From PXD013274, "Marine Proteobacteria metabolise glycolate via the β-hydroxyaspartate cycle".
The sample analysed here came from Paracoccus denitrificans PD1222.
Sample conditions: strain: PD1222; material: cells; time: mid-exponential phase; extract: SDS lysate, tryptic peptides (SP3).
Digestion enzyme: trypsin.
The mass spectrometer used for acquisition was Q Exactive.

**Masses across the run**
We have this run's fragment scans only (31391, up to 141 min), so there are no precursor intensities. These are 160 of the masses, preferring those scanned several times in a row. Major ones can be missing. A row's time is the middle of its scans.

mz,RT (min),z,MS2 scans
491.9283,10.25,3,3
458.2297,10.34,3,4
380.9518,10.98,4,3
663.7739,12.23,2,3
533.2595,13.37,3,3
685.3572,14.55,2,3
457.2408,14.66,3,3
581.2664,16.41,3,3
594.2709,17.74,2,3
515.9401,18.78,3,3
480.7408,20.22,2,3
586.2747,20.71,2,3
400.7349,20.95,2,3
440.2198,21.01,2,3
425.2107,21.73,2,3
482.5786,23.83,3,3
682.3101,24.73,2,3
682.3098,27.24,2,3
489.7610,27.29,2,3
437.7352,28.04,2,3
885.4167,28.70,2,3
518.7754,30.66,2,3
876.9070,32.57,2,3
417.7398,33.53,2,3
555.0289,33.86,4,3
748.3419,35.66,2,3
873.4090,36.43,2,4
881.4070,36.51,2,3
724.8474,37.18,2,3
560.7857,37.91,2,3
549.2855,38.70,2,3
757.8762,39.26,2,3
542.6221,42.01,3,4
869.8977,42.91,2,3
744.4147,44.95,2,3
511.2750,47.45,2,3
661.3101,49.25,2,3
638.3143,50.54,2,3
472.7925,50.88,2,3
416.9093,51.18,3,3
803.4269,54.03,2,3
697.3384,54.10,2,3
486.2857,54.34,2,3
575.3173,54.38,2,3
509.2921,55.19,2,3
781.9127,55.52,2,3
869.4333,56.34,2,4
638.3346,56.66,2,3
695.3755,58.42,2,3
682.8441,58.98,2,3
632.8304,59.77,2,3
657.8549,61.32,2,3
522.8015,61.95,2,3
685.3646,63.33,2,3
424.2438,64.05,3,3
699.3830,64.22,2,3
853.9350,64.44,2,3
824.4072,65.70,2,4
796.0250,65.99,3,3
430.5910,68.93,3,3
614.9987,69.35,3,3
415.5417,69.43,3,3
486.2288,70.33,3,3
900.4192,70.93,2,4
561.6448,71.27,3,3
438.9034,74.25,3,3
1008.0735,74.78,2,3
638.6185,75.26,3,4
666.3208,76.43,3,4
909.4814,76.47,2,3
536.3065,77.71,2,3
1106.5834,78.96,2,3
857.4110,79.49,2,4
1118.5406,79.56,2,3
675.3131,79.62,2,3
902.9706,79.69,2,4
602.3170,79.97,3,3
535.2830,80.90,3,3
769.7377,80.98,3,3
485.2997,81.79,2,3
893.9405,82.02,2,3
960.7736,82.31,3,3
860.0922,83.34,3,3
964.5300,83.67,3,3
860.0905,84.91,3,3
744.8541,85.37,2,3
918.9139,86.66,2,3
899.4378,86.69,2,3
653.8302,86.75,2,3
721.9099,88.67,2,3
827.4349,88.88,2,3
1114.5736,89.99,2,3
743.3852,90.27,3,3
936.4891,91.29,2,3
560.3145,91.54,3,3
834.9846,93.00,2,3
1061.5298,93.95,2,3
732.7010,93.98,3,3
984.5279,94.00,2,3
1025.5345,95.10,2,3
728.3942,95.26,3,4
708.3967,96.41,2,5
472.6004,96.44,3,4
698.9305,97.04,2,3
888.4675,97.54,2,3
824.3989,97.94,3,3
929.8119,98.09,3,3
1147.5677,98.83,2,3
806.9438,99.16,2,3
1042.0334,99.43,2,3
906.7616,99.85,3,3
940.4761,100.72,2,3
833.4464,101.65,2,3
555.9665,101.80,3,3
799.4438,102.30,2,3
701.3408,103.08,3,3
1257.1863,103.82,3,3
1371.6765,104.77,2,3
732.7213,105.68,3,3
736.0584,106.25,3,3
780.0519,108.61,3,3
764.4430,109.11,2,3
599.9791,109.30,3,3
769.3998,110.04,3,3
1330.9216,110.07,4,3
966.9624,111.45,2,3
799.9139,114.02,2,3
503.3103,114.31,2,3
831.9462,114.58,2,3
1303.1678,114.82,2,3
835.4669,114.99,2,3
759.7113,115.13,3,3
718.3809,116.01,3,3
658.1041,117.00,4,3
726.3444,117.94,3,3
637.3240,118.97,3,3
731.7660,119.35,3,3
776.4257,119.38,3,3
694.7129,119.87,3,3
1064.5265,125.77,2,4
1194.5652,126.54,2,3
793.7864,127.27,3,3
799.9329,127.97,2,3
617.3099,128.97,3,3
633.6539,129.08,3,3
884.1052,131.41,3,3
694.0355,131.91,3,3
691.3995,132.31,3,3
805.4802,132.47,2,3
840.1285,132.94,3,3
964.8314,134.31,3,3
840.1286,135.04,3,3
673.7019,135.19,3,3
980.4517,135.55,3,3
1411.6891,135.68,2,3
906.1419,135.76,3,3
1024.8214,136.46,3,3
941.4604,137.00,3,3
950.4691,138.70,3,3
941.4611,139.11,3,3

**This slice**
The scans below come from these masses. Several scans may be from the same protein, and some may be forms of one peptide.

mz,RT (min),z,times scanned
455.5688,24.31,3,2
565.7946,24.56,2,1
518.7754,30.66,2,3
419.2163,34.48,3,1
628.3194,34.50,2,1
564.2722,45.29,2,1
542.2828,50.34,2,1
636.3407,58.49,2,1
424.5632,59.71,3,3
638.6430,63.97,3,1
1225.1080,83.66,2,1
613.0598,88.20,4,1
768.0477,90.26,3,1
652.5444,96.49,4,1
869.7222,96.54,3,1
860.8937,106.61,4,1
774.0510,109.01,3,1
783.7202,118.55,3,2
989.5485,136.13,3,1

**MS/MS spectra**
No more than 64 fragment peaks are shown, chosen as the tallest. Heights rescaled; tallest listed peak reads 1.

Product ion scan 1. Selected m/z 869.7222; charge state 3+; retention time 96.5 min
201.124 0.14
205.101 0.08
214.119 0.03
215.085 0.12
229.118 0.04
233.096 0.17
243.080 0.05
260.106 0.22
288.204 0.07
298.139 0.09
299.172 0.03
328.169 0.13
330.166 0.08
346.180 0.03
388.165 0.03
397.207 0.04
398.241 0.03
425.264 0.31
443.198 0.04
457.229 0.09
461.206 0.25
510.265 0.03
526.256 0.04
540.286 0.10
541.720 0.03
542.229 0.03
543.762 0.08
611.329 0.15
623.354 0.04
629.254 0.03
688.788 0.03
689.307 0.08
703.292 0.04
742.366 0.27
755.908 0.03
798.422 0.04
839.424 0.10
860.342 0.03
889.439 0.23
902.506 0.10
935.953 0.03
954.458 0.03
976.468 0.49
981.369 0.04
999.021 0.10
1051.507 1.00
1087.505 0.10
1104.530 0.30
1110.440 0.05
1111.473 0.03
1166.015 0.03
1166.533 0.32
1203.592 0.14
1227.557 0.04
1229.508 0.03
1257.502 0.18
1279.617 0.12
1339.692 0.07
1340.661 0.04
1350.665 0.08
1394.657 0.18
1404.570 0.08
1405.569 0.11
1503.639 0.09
Peptide candidates:
* MQQGYDHSYFFVQSFMADHIR 99%
Fragment annotation: y(8) at 976.468; y(3) at 425.264; y(9) at 1104.530; y(6) at 742.366; y(7) at 889.439; b(2) at 260.106; b(10) at 1257.502; y(5) at 611.329; y(10) at 1203.592; b(11) isotope at 1405.569; y(9)-NH3 at 1087.505; y(4) at 540.286; b(12) at 1503.639; y(11) at 1350.665; b(11) at 1404.570; y(9)-H2O²⁺ at 543.762; y(2) at 288.204; b(9) at 1110.440; b(2)-NH3 at 243.080; b(3) at 388.165; b(10)²⁺ at 629.254; a(10) at 1229.508; b(7) at 860.342; y(19)-NH3²⁺ at 1166.015

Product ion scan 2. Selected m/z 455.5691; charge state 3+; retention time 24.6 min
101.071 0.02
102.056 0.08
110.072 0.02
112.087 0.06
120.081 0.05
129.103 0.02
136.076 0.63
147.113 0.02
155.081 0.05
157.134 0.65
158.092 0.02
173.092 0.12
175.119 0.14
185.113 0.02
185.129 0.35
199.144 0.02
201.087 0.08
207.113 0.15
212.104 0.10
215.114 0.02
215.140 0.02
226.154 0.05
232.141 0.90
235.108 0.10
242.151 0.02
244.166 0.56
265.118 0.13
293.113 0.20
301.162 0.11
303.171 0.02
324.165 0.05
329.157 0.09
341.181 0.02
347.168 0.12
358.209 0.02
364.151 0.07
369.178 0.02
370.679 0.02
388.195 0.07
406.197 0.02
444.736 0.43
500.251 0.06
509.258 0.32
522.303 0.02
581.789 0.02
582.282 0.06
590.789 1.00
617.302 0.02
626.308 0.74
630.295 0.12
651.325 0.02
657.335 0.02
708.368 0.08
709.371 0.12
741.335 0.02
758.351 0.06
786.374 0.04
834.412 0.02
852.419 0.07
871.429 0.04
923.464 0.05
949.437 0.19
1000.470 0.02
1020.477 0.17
Peptide candidates:
* IAYELQSGRDGR 99%
Fragment annotation: y(10)²⁺ at 590.789; y(2) at 232.141; y(11)²⁺ at 626.308; a(2) at 157.134; imm Y at 136.076; y(8)²⁺ at 444.736; b(2) at 185.129; y(9)²⁺ at 509.258; internal-YE at 293.113; internal-AY-CO at 207.113; y(1) at 175.119; internal-YE-CO at 265.118; y(3) at 347.168; y(6)-NH3 at 630.295; internal-SGR at 301.162; internal-AY at 235.108; y(3)-H2O at 329.157; imm E at 102.056; internal-AYE at 364.151; y(7)²⁺ at 388.195; y(9)-H2O²⁺ at 500.251; imm R-NH3 at 112.087; y(10)-NH3²⁺ at 582.282; y(7)-NH3 at 758.351; y(6)²⁺ at 324.165; internal-LQ at 242.151; y(11)-H2O²⁺ at 617.302; y(10)-H2O²⁺ at 581.789; y(2)-NH3 at 215.114; y(1)-NH3 at 158.092; imm Q at 101.071; internal-YEL at 406.197

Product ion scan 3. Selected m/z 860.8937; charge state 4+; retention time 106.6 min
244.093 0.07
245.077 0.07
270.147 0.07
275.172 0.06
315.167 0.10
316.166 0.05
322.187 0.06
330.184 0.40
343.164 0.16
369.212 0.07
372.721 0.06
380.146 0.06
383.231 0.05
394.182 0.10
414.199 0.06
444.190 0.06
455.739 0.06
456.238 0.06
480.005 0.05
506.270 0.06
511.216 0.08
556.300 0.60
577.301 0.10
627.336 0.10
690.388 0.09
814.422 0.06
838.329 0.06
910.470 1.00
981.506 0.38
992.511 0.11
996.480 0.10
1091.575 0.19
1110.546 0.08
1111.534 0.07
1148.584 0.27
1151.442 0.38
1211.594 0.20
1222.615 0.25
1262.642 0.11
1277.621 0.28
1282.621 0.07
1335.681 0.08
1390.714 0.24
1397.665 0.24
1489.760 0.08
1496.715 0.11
Peptide candidates:
* GEGVANDETYDLGQGAGFYVDATEAPWAPHFR 90%
Fragment annotation: y(7) at 910.470; y(4) at 556.300; y(8) at 981.506; b(11) at 1151.442; y(12) at 1397.665; y(10) at 1211.594; b(4) at 343.164; y(13) at 1496.715; a(4) at 315.167; y(18)²⁺ at 996.480; y(5) at 627.336; y(9) at 1110.546; b(6)-NH3 at 511.216; y(11) at 1282.621; b(3) at 244.093; internal-DE at 245.077; y(7)²⁺ isotope at 456.238; y(2) at 322.187; internal-TYD at 380.146; y(7)²⁺ at 455.739; b(5) at 414.199
Probable second peptide in the scan: VMVIEDETIIAMDLK (2+, m/z 860.45): b(3) at 330.184; y(5) at 577.301; y(6) at 690.388; y(10) at 1148.584; y(12) at 1390.714

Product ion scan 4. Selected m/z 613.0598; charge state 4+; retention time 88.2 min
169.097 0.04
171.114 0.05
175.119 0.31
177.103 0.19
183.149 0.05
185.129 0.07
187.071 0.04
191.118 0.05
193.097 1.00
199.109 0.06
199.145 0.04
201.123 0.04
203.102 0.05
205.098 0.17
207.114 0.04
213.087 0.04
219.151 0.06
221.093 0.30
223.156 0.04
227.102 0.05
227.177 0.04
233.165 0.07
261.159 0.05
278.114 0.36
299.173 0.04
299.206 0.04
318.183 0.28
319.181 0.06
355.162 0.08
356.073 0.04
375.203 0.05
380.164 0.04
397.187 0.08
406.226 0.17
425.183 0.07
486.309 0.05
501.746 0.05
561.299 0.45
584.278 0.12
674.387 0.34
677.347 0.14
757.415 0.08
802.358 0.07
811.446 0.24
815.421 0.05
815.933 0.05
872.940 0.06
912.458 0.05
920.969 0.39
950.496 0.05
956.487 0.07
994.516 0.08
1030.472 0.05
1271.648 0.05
Peptide candidates:
* GYGFIAPDDGGKDVFVHISAVER 90%
Fragment annotation: a(2) at 193.097; y(5) at 561.299; y(17)²⁺ at 920.969; b(3) at 278.114; y(6) at 674.387; y(1) at 175.119; b(2) at 221.093; internal-GFI at 318.183; y(7) at 811.446; internal-GF-CO at 177.103; internal-GF at 205.098; y(7)²⁺ at 406.226; a(4) at 397.187; y(14)²⁺ at 757.415; y(18)²⁺ at 956.487; internal-FI-CO at 233.165; b(4) at 425.183; internal-IA at 185.129; internal-AV at 171.114; internal-FI at 261.159; y(17)-NH3²⁺ at 912.458; internal-PD at 213.087; internal-IS at 201.123; internal-AP at 169.097

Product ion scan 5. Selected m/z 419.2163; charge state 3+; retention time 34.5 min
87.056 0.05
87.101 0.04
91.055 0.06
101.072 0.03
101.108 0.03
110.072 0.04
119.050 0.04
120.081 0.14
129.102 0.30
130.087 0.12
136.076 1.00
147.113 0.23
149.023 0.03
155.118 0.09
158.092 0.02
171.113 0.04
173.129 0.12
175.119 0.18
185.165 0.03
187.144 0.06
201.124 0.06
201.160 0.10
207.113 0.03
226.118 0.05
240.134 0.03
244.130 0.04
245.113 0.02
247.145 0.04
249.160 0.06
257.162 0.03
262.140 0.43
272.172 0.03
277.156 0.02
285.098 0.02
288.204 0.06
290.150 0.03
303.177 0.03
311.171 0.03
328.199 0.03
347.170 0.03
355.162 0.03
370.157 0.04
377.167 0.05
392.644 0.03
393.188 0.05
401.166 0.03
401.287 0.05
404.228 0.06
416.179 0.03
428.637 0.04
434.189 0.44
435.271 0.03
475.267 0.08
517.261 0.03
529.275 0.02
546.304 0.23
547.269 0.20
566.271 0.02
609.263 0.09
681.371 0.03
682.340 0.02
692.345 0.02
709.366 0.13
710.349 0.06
Peptide candidates:
* KQFAAYLGDDK 99%
Fragment annotation: imm Y at 136.076; y(4) at 434.189; y(2) at 262.140; y(1)-H2O at 129.102; b(5) at 546.304; y(1) at 147.113; y(5) at 547.269; imm F at 120.081; b(6) at 709.366; y(1)-NH3 at 130.087; b(4) at 475.267; internal-YL-CO at 249.160; b(3) at 404.228; y(3) at 377.167; y(2)-H2O at 244.130; internal-LG at 171.113; a(1) at 101.108; internal-FAA at 290.150; y(4)-H2O at 416.179; internal-LGDD at 401.166; b(2)-NH3 at 240.134; a(6) at 681.371; imm Q at 101.072; internal-QFA at 347.170; b(2) at 257.162; y(2)-NH3 at 245.113; b(6)-NH3 at 692.345; b(5)-NH3 at 529.275; internal-YL at 277.156

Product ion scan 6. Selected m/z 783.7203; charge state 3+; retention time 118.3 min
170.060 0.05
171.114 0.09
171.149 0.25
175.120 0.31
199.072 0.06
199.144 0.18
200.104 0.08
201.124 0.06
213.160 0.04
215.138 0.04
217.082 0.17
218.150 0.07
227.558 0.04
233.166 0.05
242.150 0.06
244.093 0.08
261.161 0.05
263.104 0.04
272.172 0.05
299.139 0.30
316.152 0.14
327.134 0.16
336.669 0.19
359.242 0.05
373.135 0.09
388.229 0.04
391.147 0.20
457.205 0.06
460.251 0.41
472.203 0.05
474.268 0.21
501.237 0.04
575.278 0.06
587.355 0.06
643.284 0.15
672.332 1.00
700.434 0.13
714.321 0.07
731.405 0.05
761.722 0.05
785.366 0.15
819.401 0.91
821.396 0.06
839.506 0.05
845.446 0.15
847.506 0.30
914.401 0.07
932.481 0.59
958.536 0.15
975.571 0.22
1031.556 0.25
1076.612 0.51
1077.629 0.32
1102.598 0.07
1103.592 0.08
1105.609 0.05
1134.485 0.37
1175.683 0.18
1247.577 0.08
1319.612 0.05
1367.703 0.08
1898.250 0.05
Peptide candidates:
* AGAQEWAAEYGIAVIFPDTSPR 99%
Fragment annotation: y(6) at 672.332; y(7) at 819.401; y(8) at 932.481; y(4) at 460.251; b(11) at 1134.485; y(1) at 175.120; y(9) at 1031.556; y(6)²⁺ at 336.669; internal-DT at 217.082; b(6) at 643.284; b(8) at 785.366; internal-GI at 171.114; b(3) at 200.104; b(12) at 1247.577; y(10) isotope at 1103.592; b(9) at 914.401; y(10) at 1102.598; b(7) at 714.321; b(5) at 457.205; internal-DT-H2O at 199.072; internal-GIA at 242.150; y(5) at 575.278; y(2) at 272.172; internal-IF-CO at 233.166; internal-IF at 261.161; internal-VI at 213.160

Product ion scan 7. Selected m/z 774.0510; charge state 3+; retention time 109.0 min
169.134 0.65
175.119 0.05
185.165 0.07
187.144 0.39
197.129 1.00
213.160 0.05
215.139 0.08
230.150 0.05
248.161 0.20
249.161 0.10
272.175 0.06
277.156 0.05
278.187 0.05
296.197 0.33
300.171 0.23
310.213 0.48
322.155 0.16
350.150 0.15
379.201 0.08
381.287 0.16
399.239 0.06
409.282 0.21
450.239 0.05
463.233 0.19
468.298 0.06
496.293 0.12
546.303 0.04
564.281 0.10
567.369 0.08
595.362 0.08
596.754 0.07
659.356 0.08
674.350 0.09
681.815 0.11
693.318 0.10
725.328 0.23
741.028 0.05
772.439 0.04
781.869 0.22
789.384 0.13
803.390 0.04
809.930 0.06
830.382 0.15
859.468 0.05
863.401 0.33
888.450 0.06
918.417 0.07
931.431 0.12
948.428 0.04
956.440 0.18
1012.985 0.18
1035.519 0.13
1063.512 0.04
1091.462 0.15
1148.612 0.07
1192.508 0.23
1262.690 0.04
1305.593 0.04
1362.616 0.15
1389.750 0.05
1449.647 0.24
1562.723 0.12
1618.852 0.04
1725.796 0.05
Peptide candidates:
* VPVLWYLSGLTC[+57.0215]THENAMTK 99%
Fragment annotation: b(2) at 197.129; a(2) at 169.134; internal-PVL at 310.213; internal-LT-CO at 187.144; b(3) at 296.197; y(15)²⁺ at 863.401; y(13) at 1449.647; y(10) at 1192.508; internal-LW at 300.171; y(13)²⁺ at 725.328; y(14)²⁺ at 781.869; b(4) at 409.282; y(2) at 248.161; internal-LWY at 463.233; y(17)²⁺ at 1012.985; y(16)²⁺ at 956.440; a(4) at 381.287; internal-WY-CO at 322.155; y(9) at 1091.462; y(12) at 1362.616; internal-WY at 350.150; y(7) at 830.382; internal-PVLW at 496.293; y(8) at 931.431; y(14) at 1562.723; y(12)²⁺ at 681.815; y(6) at 693.318; internal-YL-CO at 249.161; y(5) at 564.281; a(5) at 567.369; internal-LT at 215.139; internal-PVLWY at 659.356; b(5) at 595.362; y(3) at 379.201; y(10)²⁺ at 596.754; internal-VL-CO at 185.165; internal-VLW at 399.239; internal-LW-CO at 272.175; y(4) at 450.239; y(19)³⁺ at 741.028; internal-YL at 277.156; b(3)-H2O at 278.187; internal-VL at 213.160; y(2)-H2O at 230.150; y(15) at 1725.796; internal-PVLWYL at 772.439; y(11) at 1305.593

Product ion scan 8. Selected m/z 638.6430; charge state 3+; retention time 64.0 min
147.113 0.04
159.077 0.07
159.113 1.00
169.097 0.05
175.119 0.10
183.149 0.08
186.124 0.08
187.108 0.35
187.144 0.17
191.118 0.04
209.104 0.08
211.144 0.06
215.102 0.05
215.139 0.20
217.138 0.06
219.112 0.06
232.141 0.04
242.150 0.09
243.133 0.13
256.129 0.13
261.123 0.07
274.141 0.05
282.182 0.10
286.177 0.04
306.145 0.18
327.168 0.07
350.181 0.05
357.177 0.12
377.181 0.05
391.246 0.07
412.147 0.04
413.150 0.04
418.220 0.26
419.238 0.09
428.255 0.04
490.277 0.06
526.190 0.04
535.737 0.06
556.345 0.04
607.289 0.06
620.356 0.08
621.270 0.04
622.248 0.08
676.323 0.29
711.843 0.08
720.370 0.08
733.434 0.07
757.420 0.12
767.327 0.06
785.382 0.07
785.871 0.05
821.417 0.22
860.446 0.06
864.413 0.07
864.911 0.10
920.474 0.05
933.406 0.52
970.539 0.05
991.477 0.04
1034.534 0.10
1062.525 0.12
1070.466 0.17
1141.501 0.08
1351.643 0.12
Peptide candidates:
* SVSAFAPIAHPSESDWGR 99%
Fragment annotation: a(2) at 159.113; y(8) at 933.406; b(2) at 187.108; y(12)²⁺ at 676.323; y(3) at 418.220; internal-SAF at 306.145; y(9) at 1070.466; b(3)-H2O at 256.129; y(12) at 1351.643; y(16)²⁺ isotope at 864.911; y(1) at 175.119; internal-API at 282.182; internal-PIAH at 419.238; y(10) at 1141.501; internal-AH at 209.104; y(13)²⁺ at 711.843; internal-PI-CO at 183.149; y(16)²⁺ at 864.413; internal-SA at 159.077; b(4)-H2O at 327.168; y(14)²⁺ at 785.382; internal-PI at 211.144; y(9)²⁺ at 535.737; internal-AF at 219.112; b(3) at 274.141; internal-SAFA at 377.181; b(2)-H2O at 169.097; internal-AF-CO at 191.118; y(2) at 232.141
Probable second peptide in the scan: LENVTIDM[+15.9949]LGR (2+, m/z 638.83): b(2) at 243.133; b(3) at 357.177; y(5) at 607.289; y(6) at 720.370; y(7) at 821.417; y(9) at 1034.534

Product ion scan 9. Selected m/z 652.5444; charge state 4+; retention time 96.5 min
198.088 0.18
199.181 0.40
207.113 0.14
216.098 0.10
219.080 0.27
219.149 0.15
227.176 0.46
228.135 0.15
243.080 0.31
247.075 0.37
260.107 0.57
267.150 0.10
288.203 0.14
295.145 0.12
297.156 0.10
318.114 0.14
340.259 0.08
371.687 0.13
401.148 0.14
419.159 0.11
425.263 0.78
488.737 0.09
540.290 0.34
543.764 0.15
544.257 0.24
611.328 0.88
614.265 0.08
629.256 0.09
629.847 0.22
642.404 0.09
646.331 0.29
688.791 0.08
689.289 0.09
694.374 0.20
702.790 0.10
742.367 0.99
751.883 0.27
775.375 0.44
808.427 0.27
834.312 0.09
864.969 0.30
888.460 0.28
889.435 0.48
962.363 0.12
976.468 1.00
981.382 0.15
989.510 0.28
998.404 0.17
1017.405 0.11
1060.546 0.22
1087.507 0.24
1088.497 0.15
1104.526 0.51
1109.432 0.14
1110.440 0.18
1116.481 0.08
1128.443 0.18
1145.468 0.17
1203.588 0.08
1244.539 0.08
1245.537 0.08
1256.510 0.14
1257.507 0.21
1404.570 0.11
Same neutral mass as scan 1, in a different charge state and at about the same time. The peaks in common include scan 1's y(3), y(4), y(5), y(6), y(7), y(8), y(9) and y(10).
Peptide candidates:
* MQQGYDHSYFFVQSFMADHIR 99%
Fragment annotation: y(8) at 976.468; y(6) at 742.367; y(5) at 611.328; y(3) at 425.263; b(2) at 260.107; y(9) at 1104.526; y(7) at 889.435; y(4) at 540.290; b(2)-NH3 at 243.080; y(9)-NH3²⁺ at 544.257; y(9)-NH3 at 1087.507; b(10) at 1257.507; internal-QS-H2O at 198.088; b(9) at 1110.440; y(9)-H2O²⁺ at 543.764; internal-VQ at 228.135; y(2) at 288.203; internal-MAD at 318.114; y(6)²⁺ at 371.687; internal-FF at 295.145; b(11) at 1404.570; internal-FF-CO at 267.150; internal-QS at 216.098; b(11)²⁺ at 702.790; b(10)²⁺ at 629.256; y(8)²⁺ at 488.737; y(10) at 1203.588

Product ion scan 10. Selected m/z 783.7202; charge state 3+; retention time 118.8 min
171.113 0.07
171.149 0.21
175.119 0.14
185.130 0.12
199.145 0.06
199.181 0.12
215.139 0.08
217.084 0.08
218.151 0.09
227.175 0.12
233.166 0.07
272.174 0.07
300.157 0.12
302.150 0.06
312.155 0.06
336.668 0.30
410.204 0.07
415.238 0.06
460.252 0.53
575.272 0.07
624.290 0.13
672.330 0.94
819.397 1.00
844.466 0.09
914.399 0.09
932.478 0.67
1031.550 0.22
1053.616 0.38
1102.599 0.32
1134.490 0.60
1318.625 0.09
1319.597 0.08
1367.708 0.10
Same precursor as scan 6. Recurring here: that scan's y(4), y(5), y(6), y(6)²⁺, y(7), y(8), y(9) and y(10).
Peptide candidates:
* AGAQEWAAEYGIAVIFPDTSPR 99%
Fragment annotation: y(7) at 819.397; y(6) at 672.330; y(8) at 932.478; b(11) at 1134.490; y(4) at 460.252; y(10) at 1102.599; y(6)²⁺ at 336.668; y(9) at 1031.550; y(1) at 175.119; internal-IA at 185.130; b(9) at 914.399; b(13) at 1318.625; internal-DT at 217.084; y(7)²⁺ at 410.204; y(5) at 575.272; internal-GI at 171.113; y(2) at 272.174

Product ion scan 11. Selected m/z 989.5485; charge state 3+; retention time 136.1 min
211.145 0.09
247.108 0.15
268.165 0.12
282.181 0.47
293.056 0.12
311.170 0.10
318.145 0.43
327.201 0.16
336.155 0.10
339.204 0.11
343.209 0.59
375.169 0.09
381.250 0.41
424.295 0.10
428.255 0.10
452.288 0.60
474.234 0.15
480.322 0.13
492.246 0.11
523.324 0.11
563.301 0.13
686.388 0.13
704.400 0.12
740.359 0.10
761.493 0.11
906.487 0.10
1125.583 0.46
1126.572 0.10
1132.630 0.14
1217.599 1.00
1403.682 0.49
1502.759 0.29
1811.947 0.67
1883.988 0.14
Peptide candidates:
* YTAVGVLPAIVAPLVVWPAATHGQPDPAR 90%
Fragment annotation: y(12) at 1217.599; y(17) at 1811.947; internal-PAIVA at 452.288; y(3) at 343.209; y(13) at 1403.682; internal-LPA at 282.181; b(3)-H2O at 318.145; internal-VLPA at 381.250; y(14) at 1502.759; internal-AVGV at 327.201; b(5)-H2O at 474.234; b(2)-H2O at 247.108; b(7)-H2O at 686.388; internal-VAP at 268.165; b(7) at 704.400; b(5) at 492.246; y(7) at 740.359; y(17)²⁺ at 906.487; b(3) at 336.155; internal-LP at 211.145

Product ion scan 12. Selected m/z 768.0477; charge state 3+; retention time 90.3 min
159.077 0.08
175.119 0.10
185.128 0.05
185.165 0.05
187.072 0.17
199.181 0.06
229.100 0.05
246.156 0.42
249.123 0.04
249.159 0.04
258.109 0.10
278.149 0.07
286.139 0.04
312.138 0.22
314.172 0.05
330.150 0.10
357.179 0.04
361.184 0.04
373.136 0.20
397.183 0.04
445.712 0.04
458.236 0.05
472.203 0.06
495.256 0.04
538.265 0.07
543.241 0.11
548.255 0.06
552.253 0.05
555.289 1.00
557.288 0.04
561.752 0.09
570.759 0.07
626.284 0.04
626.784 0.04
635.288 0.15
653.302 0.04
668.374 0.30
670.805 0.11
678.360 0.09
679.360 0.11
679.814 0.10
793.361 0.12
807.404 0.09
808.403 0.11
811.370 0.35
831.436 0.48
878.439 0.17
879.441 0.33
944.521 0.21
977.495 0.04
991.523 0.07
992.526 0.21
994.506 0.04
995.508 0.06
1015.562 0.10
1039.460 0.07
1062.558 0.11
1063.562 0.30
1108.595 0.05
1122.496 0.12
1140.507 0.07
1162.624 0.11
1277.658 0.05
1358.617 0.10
Peptide candidates:
* HQSQATGTPMTFAIYLPPDAR 99%
Fragment annotation: y(5) at 555.289; y(7) at 831.436; y(2) at 246.156; b(8) at 811.370; y(6) at 668.374; internal-TPM-H2O at 312.138; y(8) at 944.521; b(6)-H2O at 635.288; b(8)-H2O at 793.361; b(11)-H2O at 1122.496; y(10) at 1162.624; b(13)-H2O²⁺ at 670.805; internal-TPM at 330.150; y(1) at 175.119; y(9) at 1015.562; b(13)²⁺ at 679.814; b(13) at 1358.617; b(11)-H2O²⁺ at 561.752; internal-TG at 159.077; b(11)²⁺ at 570.759; b(11) at 1140.507; y(5)²⁺ at 278.149; y(5)-NH3 at 538.265; b(10) at 1039.460; internal-PMTFA at 548.255; internal-AI at 185.128; b(5) at 552.253; internal-PM at 229.100; y(4) at 458.236; internal-TGTP at 357.179; b(8)-H2O²⁺ at 397.183; b(6) at 653.302; internal-TF at 249.123; b(9)-H2O²⁺ at 445.712; y(3) at 361.184
Probable second peptide in the scan: DAADVAIAEGFAVER (2+, m/z 767.38): b(2) at 187.072; b(3) at 258.109; b(4) at 373.136; b(5) at 472.203; b(6) at 543.241; y(6) at 678.360; y(7) at 807.404; y(8) at 878.439; y(9) at 991.523; y(10) at 1062.558

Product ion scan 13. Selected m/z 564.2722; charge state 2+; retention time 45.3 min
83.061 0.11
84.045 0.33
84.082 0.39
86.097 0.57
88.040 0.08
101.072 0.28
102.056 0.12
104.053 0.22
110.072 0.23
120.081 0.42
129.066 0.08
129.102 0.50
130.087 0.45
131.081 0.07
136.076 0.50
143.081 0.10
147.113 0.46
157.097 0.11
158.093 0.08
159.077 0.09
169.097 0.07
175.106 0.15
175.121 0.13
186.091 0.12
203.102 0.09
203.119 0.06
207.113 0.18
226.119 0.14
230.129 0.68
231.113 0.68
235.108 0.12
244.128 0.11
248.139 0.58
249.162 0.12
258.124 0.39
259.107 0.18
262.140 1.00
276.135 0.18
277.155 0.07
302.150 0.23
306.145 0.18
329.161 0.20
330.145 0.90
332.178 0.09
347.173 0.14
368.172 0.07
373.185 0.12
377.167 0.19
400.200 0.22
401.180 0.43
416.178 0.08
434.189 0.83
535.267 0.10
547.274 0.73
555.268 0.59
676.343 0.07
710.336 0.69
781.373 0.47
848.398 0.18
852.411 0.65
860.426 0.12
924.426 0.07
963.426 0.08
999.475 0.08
Against scan 5, this peptide measures about 128.10 Da lighter. The peaks in common include that scan's y(1), y(2), y(3), y(4) and y(5). Moved by the same mass: scan 5's b(3) to 276.135 (b(2) here), b(4) to 347.173 (b(3) here).
Peptide candidates:
* QFAAYLGDDK 99%
Fragment annotation: y(2) at 262.140; b(3)-NH3 at 330.145; y(4) at 434.189; y(5) at 547.274; y(6) at 710.336; y(8) at 852.411; precursor-H2O²⁺ at 555.268; a(2) at 248.139; imm L/I at 86.097; y(1)-H2O at 129.102; imm Y at 136.076; y(7) at 781.373; y(1) at 147.113; y(1)-NH3 at 130.087; b(4)-NH3 at 401.180; imm F at 120.081; b(2)-H2O at 258.124; imm K-NH3 at 84.082; imm Q-NH3 at 84.045; a(1) at 101.072; b(4)-H2O at 400.200; b(3)-H2O at 329.161; y(3) at 377.167; b(2)-NH3 at 259.107; b(2) at 276.135; b(8)-H2O at 848.398; internal-AY-CO at 207.113; internal-AAY at 306.145; b(3) at 347.173; internal-AY at 235.108; internal-YL-CO at 249.162; y(2)-H2O at 244.128; internal-AA at 143.081; b(9)-H2O at 963.426; imm D at 88.040; y(9) at 999.475; y(4)-H2O at 416.178; b(6)-H2O at 676.343; internal-YL at 277.155

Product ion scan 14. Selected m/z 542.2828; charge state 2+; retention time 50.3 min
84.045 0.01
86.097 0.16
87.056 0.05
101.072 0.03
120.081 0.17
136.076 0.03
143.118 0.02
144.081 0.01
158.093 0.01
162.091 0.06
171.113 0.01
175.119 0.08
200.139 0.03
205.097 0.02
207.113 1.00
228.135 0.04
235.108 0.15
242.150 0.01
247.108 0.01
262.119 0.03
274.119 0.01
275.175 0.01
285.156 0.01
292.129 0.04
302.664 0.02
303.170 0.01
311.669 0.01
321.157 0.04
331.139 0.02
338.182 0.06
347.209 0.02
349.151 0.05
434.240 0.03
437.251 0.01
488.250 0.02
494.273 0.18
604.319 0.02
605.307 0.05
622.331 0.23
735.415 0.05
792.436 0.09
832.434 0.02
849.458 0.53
Peptide candidates:
* SFGGIQGVYR 99%
Fragment annotation: a(2) at 207.113; y(8) at 849.458; y(5) at 622.331; y(4) at 494.273; imm F at 120.081; imm L/I at 86.097; b(2) at 235.108; y(7) at 792.436; y(1) at 175.119; y(2) at 338.182; b(4) at 349.151; y(6) at 735.415; y(5)-NH3 at 605.307; internal-GGI at 228.135; y(2)-NH3 at 321.157; b(3) at 292.129; imm Q at 101.072; imm Y at 136.076; internal-FGG at 262.119; internal-GI-CO at 143.118; b(4)-H2O at 331.139; internal-FG at 205.097; y(8)-NH3 at 832.434; y(3) at 437.251; y(1)-NH3 at 158.093; internal-QGV at 285.156; b(3)-H2O at 274.119; imm Q-NH3 at 84.045; internal-IQ at 242.150; internal-GI at 171.113; y(5)²⁺ at 311.669

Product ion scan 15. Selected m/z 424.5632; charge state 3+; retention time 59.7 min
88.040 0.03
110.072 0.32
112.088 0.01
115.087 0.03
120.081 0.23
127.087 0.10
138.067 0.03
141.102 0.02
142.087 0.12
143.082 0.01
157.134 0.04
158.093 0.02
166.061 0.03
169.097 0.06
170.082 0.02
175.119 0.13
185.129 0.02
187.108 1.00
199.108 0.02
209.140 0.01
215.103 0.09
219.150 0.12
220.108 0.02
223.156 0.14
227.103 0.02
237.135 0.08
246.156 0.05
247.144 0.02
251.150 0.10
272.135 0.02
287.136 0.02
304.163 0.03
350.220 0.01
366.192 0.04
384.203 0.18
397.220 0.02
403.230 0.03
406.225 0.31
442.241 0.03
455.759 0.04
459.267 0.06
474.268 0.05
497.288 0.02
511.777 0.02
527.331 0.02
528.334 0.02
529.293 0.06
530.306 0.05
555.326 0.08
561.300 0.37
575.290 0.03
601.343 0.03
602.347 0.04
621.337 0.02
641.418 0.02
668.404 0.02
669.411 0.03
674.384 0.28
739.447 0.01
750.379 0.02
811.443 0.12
Compared with scan 4, the neutral mass is about 1177.54 Da lighter. Shared peaks include that scan's y(1), y(5), y(6), y(7) and y(7)²⁺.
Peptide candidates:
* DVFVHISAVER 99%
Fragment annotation: a(2) at 187.108; y(5) at 561.300; imm H at 110.072; y(7)²⁺ at 406.225; y(6) at 674.384; imm F at 120.081; internal-FVH at 384.203; internal-HI-CO at 223.156; y(1) at 175.119; y(7) at 811.443; internal-VF-CO at 219.150; internal-HI at 251.150; b(2) at 215.103; internal-VH at 237.135; y(9)²⁺ at 529.293; y(4) at 474.268; y(8)²⁺ at 455.759; a(1) at 88.040; y(3) at 403.230; y(2) at 304.163; y(2)-NH3 at 287.136; y(7)-H2O²⁺ at 397.220; internal-VF at 247.144; internal-FVHI at 497.288; y(1)-NH3 at 158.093; internal-VHI at 350.220; imm R-NH3 at 112.088; internal-VH-CO at 209.140

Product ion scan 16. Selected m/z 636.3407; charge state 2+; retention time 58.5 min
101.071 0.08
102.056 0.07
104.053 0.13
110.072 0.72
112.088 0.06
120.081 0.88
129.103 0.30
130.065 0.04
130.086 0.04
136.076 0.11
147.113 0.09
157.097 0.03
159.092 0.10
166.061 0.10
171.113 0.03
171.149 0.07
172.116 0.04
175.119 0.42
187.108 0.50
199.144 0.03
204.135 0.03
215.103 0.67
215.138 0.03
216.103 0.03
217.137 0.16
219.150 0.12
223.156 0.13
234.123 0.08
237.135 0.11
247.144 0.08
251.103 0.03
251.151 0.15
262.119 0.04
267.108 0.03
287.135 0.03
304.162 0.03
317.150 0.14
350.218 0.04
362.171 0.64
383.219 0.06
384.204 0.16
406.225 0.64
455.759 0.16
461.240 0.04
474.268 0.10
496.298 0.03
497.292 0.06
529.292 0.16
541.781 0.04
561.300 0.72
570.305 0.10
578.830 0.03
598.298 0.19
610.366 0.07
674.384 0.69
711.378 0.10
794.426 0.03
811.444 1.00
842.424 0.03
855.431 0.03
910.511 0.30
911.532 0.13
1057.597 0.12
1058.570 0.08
The same neutral mass as scan 15, in a different charge state. Recurring here: that scan's y(2), y(4), y(5), y(6), y(7), y(7)²⁺, y(8)²⁺ and y(9)²⁺.
Peptide candidates:
* DVFVHISAVER 99%
Fragment annotation: y(7) at 811.444; imm F at 120.081; imm H at 110.072; y(5) at 561.300; y(6) at 674.384; b(2) at 215.103; b(3) at 362.171; y(7)²⁺ at 406.225; a(2) at 187.108; y(1) at 175.119; y(8) at 910.511; b(5) at 598.298; y(9)²⁺ at 529.292; y(8)²⁺ at 455.759; internal-FVH at 384.204; internal-HI at 251.151; internal-HI-CO at 223.156; internal-VF-CO at 219.150; internal-VH at 237.135; y(4) at 474.268; b(6) at 711.378; a(5) at 570.305; internal-VF at 247.144; imm E at 102.056; imm R-NH3 at 112.088; internal-VHI at 350.218; b(4) at 461.240; y(2) at 304.162; internal-AV at 171.113; y(2)-NH3 at 287.135; y(10)²⁺ at 578.830

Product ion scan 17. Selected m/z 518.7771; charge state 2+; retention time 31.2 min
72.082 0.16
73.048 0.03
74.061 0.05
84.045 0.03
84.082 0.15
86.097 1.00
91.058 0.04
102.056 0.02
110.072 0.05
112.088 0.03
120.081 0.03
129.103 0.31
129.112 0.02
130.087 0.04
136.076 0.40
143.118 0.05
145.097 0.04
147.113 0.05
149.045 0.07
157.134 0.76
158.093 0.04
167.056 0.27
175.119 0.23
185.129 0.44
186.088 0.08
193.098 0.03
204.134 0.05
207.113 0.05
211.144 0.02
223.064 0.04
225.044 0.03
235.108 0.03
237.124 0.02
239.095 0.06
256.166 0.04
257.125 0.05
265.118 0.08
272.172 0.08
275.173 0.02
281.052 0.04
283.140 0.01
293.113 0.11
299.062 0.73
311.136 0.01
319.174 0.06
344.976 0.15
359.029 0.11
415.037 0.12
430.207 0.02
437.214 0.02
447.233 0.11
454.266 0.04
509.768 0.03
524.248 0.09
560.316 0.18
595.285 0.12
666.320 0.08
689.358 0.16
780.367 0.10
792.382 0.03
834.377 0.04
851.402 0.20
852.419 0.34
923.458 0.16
Peptide candidates:
* IAYELQSGR 99%
Fragment annotation: imm L/I at 86.097; a(2) at 157.134; b(2) at 185.129; imm Y at 136.076; y(7) at 852.419; y(1) at 175.119; y(5) at 560.316; y(6) at 689.358; y(8) at 923.458; y(4) at 447.233; internal-YE at 293.113; internal-YE-CO at 265.118; y(3) at 319.174; internal-AY-CO at 207.113; y(1)-NH3 at 158.093; imm R-NH3 at 112.088; internal-AY at 235.108; precursor-H2O²⁺ at 509.768; imm E-H2O at 84.045; imm R at 129.112; y(4)-NH3 at 430.207; imm E at 102.056

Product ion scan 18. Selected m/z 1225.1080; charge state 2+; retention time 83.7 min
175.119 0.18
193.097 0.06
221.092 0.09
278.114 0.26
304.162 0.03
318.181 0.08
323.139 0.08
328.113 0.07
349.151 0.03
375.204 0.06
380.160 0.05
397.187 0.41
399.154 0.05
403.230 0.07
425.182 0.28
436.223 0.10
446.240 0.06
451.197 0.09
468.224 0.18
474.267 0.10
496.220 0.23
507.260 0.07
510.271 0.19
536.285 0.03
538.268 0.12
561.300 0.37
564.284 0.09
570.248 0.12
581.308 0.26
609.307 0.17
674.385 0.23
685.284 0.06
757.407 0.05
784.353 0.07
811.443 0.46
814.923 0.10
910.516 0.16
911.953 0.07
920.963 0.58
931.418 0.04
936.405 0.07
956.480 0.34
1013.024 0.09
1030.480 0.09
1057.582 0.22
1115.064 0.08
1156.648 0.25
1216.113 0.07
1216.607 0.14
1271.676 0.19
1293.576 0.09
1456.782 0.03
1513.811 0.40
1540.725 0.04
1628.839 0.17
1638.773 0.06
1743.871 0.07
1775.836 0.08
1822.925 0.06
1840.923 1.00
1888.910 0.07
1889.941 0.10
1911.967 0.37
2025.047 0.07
Same neutral mass as scan 4, in a different charge state, but 5 min earlier. Recurring here: that scan's b(4), y(1), y(5), y(6), y(7), y(14)²⁺, y(17)²⁺ and y(18)²⁺.
Peptide candidates:
* GYGFIAPDDGGKDVFVHISAVER 99%
Fragment annotation: y(17) at 1840.923; y(17)²⁺ at 920.963; y(7) at 811.443; a(4) at 397.187; y(14) at 1513.811; y(5) at 561.300; y(18) at 1911.967; y(18)²⁺ at 956.480; b(4) at 425.182; a(6) at 581.308; b(3) at 278.114; y(10) at 1156.648; y(6) at 674.385; y(9) at 1057.582; y(11) at 1271.676; a(5) at 510.271; y(1) at 175.119; b(6) at 609.307; y(15) at 1628.839; y(8) at 910.516; precursor-NH3²⁺ at 1216.607; internal-PDDGGK at 570.248; b(5) at 538.268; y(4) at 474.267; y(15)²⁺ at 814.923; y(19)²⁺ at 1013.024; b(2) at 221.092; b(13) at 1293.576; b(17) at 1775.836; y(21)²⁺ at 1115.064; internal-GFI at 318.181; precursor-H2O²⁺ at 1216.113; y(16) at 1743.871; y(19) at 2025.047; b(18) at 1888.910; y(17)-H2O²⁺ at 911.953; internal-PDD at 328.113; b(9) at 936.405; y(3) at 403.230; b(16) at 1638.773; a(2) at 193.097; y(17)-H2O at 1822.925; y(14)²⁺ at 757.407; internal-APDD at 399.154; y(13) at 1456.782; y(2) at 304.162

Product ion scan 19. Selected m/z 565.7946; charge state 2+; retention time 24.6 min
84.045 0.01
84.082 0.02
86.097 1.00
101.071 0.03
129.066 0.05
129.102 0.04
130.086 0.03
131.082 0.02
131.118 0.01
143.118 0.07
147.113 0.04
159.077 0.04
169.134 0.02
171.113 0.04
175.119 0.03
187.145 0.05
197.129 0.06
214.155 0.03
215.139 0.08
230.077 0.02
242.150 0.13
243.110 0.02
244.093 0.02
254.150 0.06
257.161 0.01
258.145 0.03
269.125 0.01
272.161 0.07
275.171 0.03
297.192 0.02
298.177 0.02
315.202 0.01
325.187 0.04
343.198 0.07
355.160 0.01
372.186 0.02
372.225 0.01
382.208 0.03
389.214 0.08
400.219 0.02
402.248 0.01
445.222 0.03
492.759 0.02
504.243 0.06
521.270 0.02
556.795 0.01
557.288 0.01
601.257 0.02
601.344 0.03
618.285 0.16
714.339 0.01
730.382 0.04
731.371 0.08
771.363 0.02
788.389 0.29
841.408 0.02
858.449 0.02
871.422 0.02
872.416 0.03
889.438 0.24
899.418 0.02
Peptide candidates:
* AGLTGLNDNQK 99%
Fragment annotation: imm L/I at 86.097; y(7) at 788.389; y(8) at 889.438; y(5) at 618.285; b(3) at 242.150; internal-LT at 215.139; y(6) at 731.371; y(3) at 389.214; internal-GL-CO at 143.118; b(4) at 343.198; y(4) at 504.243; internal-LT-H2O at 197.129; b(2) at 129.066; internal-LT-CO at 187.145; internal-GL at 171.113; y(1)-H2O at 129.102; y(1) at 147.113; b(4)-H2O at 325.187; y(2)-NH3 at 258.145; y(8)-NH3 at 872.416; y(8)²⁺ at 445.222; a(2) at 101.071; a(3) at 214.155; b(5)-H2O at 382.208; y(2) at 275.171; y(1)-NH3 at 130.086; y(10)-H2O²⁺ at 521.270; imm K-NH3 at 84.082; y(5)-NH3 at 601.257; y(8)-H2O at 871.422; b(5) at 400.219; internal-ND at 230.077; y(3)-NH3 at 372.186; y(7)-NH3 at 771.363; internal-NQ at 243.110; y(9)-H2O²⁺ at 492.759; y(2)-H2O at 257.161; y(6)-NH3 at 714.339; imm Q-NH3 at 84.045; a(4) at 315.202; a(5) at 372.225
Probable second peptide in the scan: ASLQEAQLNR (2+, m/z 565.30): b(2) at 159.077; y(1) at 175.119; b(3) at 272.161; y(3) at 402.248; y(5) at 601.344; y(6) at 730.382

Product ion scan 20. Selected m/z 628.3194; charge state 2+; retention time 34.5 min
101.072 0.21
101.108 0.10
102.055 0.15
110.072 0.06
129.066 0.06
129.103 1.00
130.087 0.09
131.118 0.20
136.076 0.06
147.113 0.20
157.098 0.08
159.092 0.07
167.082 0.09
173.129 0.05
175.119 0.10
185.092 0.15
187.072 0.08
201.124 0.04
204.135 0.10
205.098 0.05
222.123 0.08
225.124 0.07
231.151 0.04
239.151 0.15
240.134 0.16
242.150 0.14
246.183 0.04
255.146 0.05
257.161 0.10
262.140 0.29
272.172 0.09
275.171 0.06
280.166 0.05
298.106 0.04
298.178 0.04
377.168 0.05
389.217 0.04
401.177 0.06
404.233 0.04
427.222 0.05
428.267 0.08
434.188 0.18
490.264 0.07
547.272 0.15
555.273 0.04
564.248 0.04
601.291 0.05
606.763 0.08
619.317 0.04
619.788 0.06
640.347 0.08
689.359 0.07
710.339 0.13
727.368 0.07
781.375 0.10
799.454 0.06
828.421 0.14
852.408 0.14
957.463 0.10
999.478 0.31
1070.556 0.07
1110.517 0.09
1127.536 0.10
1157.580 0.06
The same neutral mass as scan 5, in a different charge state and at about the same time. The peaks in common include that scan's b(2), b(3), y(1), y(2), y(3), y(4) and y(5).
Peptide candidates:
* KQFAAYLGDDK 99%
Fragment annotation: y(1)-H2O at 129.103; y(9) at 999.478; y(2) at 262.140; imm Q at 101.072; y(1) at 147.113; y(4) at 434.188; b(2)-NH3 at 240.134; y(5) at 547.272; b(2)-H2O at 239.151; y(8) at 852.408; y(6) at 710.339; a(1) at 101.108; b(2) at 257.161; y(7) at 781.375; y(10) at 1127.536; y(1)-NH3 at 130.087; y(10)-NH3 at 1110.517; imm Y at 136.076; y(3) at 377.168; b(10)²⁺ at 555.273; b(3) at 404.233; precursor-H2O²⁺ at 619.317

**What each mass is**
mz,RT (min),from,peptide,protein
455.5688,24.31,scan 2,IAYELQSGRDGR,Cold-shock DNA-binding protein family (A1B0M1)
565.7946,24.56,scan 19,AGLTGLNDNQK,Cold-shock DNA-binding protein family (A1B0M1)
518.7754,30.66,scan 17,IAYELQSGR,Cold-shock DNA-binding protein family (A1B0M1)
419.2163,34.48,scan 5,KQFAAYLGDDK,fghA
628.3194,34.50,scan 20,KQFAAYLGDDK,fghA
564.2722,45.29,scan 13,QFAAYLGDDK,fghA
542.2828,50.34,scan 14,SFGGIQGVYR,fghA
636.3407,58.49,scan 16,DVFVHISAVER,Cold-shock DNA-binding protein family (A1B0M1)
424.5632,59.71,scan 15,DVFVHISAVER,Cold-shock DNA-binding protein family (A1B0M1)
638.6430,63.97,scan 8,SVSAFAPIAHPSESDWGR,fghA
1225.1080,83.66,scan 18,GYGFIAPDDGGKDVFVHISAVER,Cold-shock DNA-binding protein family (A1B0M1)
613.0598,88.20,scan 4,GYGFIAPDDGGKDVFVHISAVER,Cold-shock DNA-binding protein family (A1B0M1)
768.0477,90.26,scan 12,HQSQATGTPMTFAIYLPPDAR,fghA
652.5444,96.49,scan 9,MQQGYDHSYFFVQSFMADHIR,fghA
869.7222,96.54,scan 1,MQQGYDHSYFFVQSFMADHIR,fghA
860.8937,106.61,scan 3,GEGVANDETYDLGQGAGFYVDATEAPWAPHFR,fghA
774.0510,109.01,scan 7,VPVLWYLSGLTC[+57.0215]THENAMTK,fghA
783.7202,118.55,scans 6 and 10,AGAQEWAAEYGIAVIFPDTSPR,fghA
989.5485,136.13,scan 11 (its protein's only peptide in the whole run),YTAVGVLPAIVAPLVVWPAATHGQPDPAR,Branched-chain amino acid transport (A1AZ50) (rests on one peptide)

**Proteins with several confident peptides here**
- Scans 1, 3, 5, 6, 7, 8, 9, 10, 12, 13, 14 and 20: 9 peptides of S-formylglutathione hydrolase (fghA, A1AXZ2). These scans cover residues 13-43, 47-120, 169-197 and 252-272 of its 279 residues.
- Scans 2, 4, 15, 16, 17, 18 and 19: 5 peptides of Cold-shock DNA-binding protein family (Pden_0954, A1B0M1). These scans cover residues 14-59 of its 68 residues.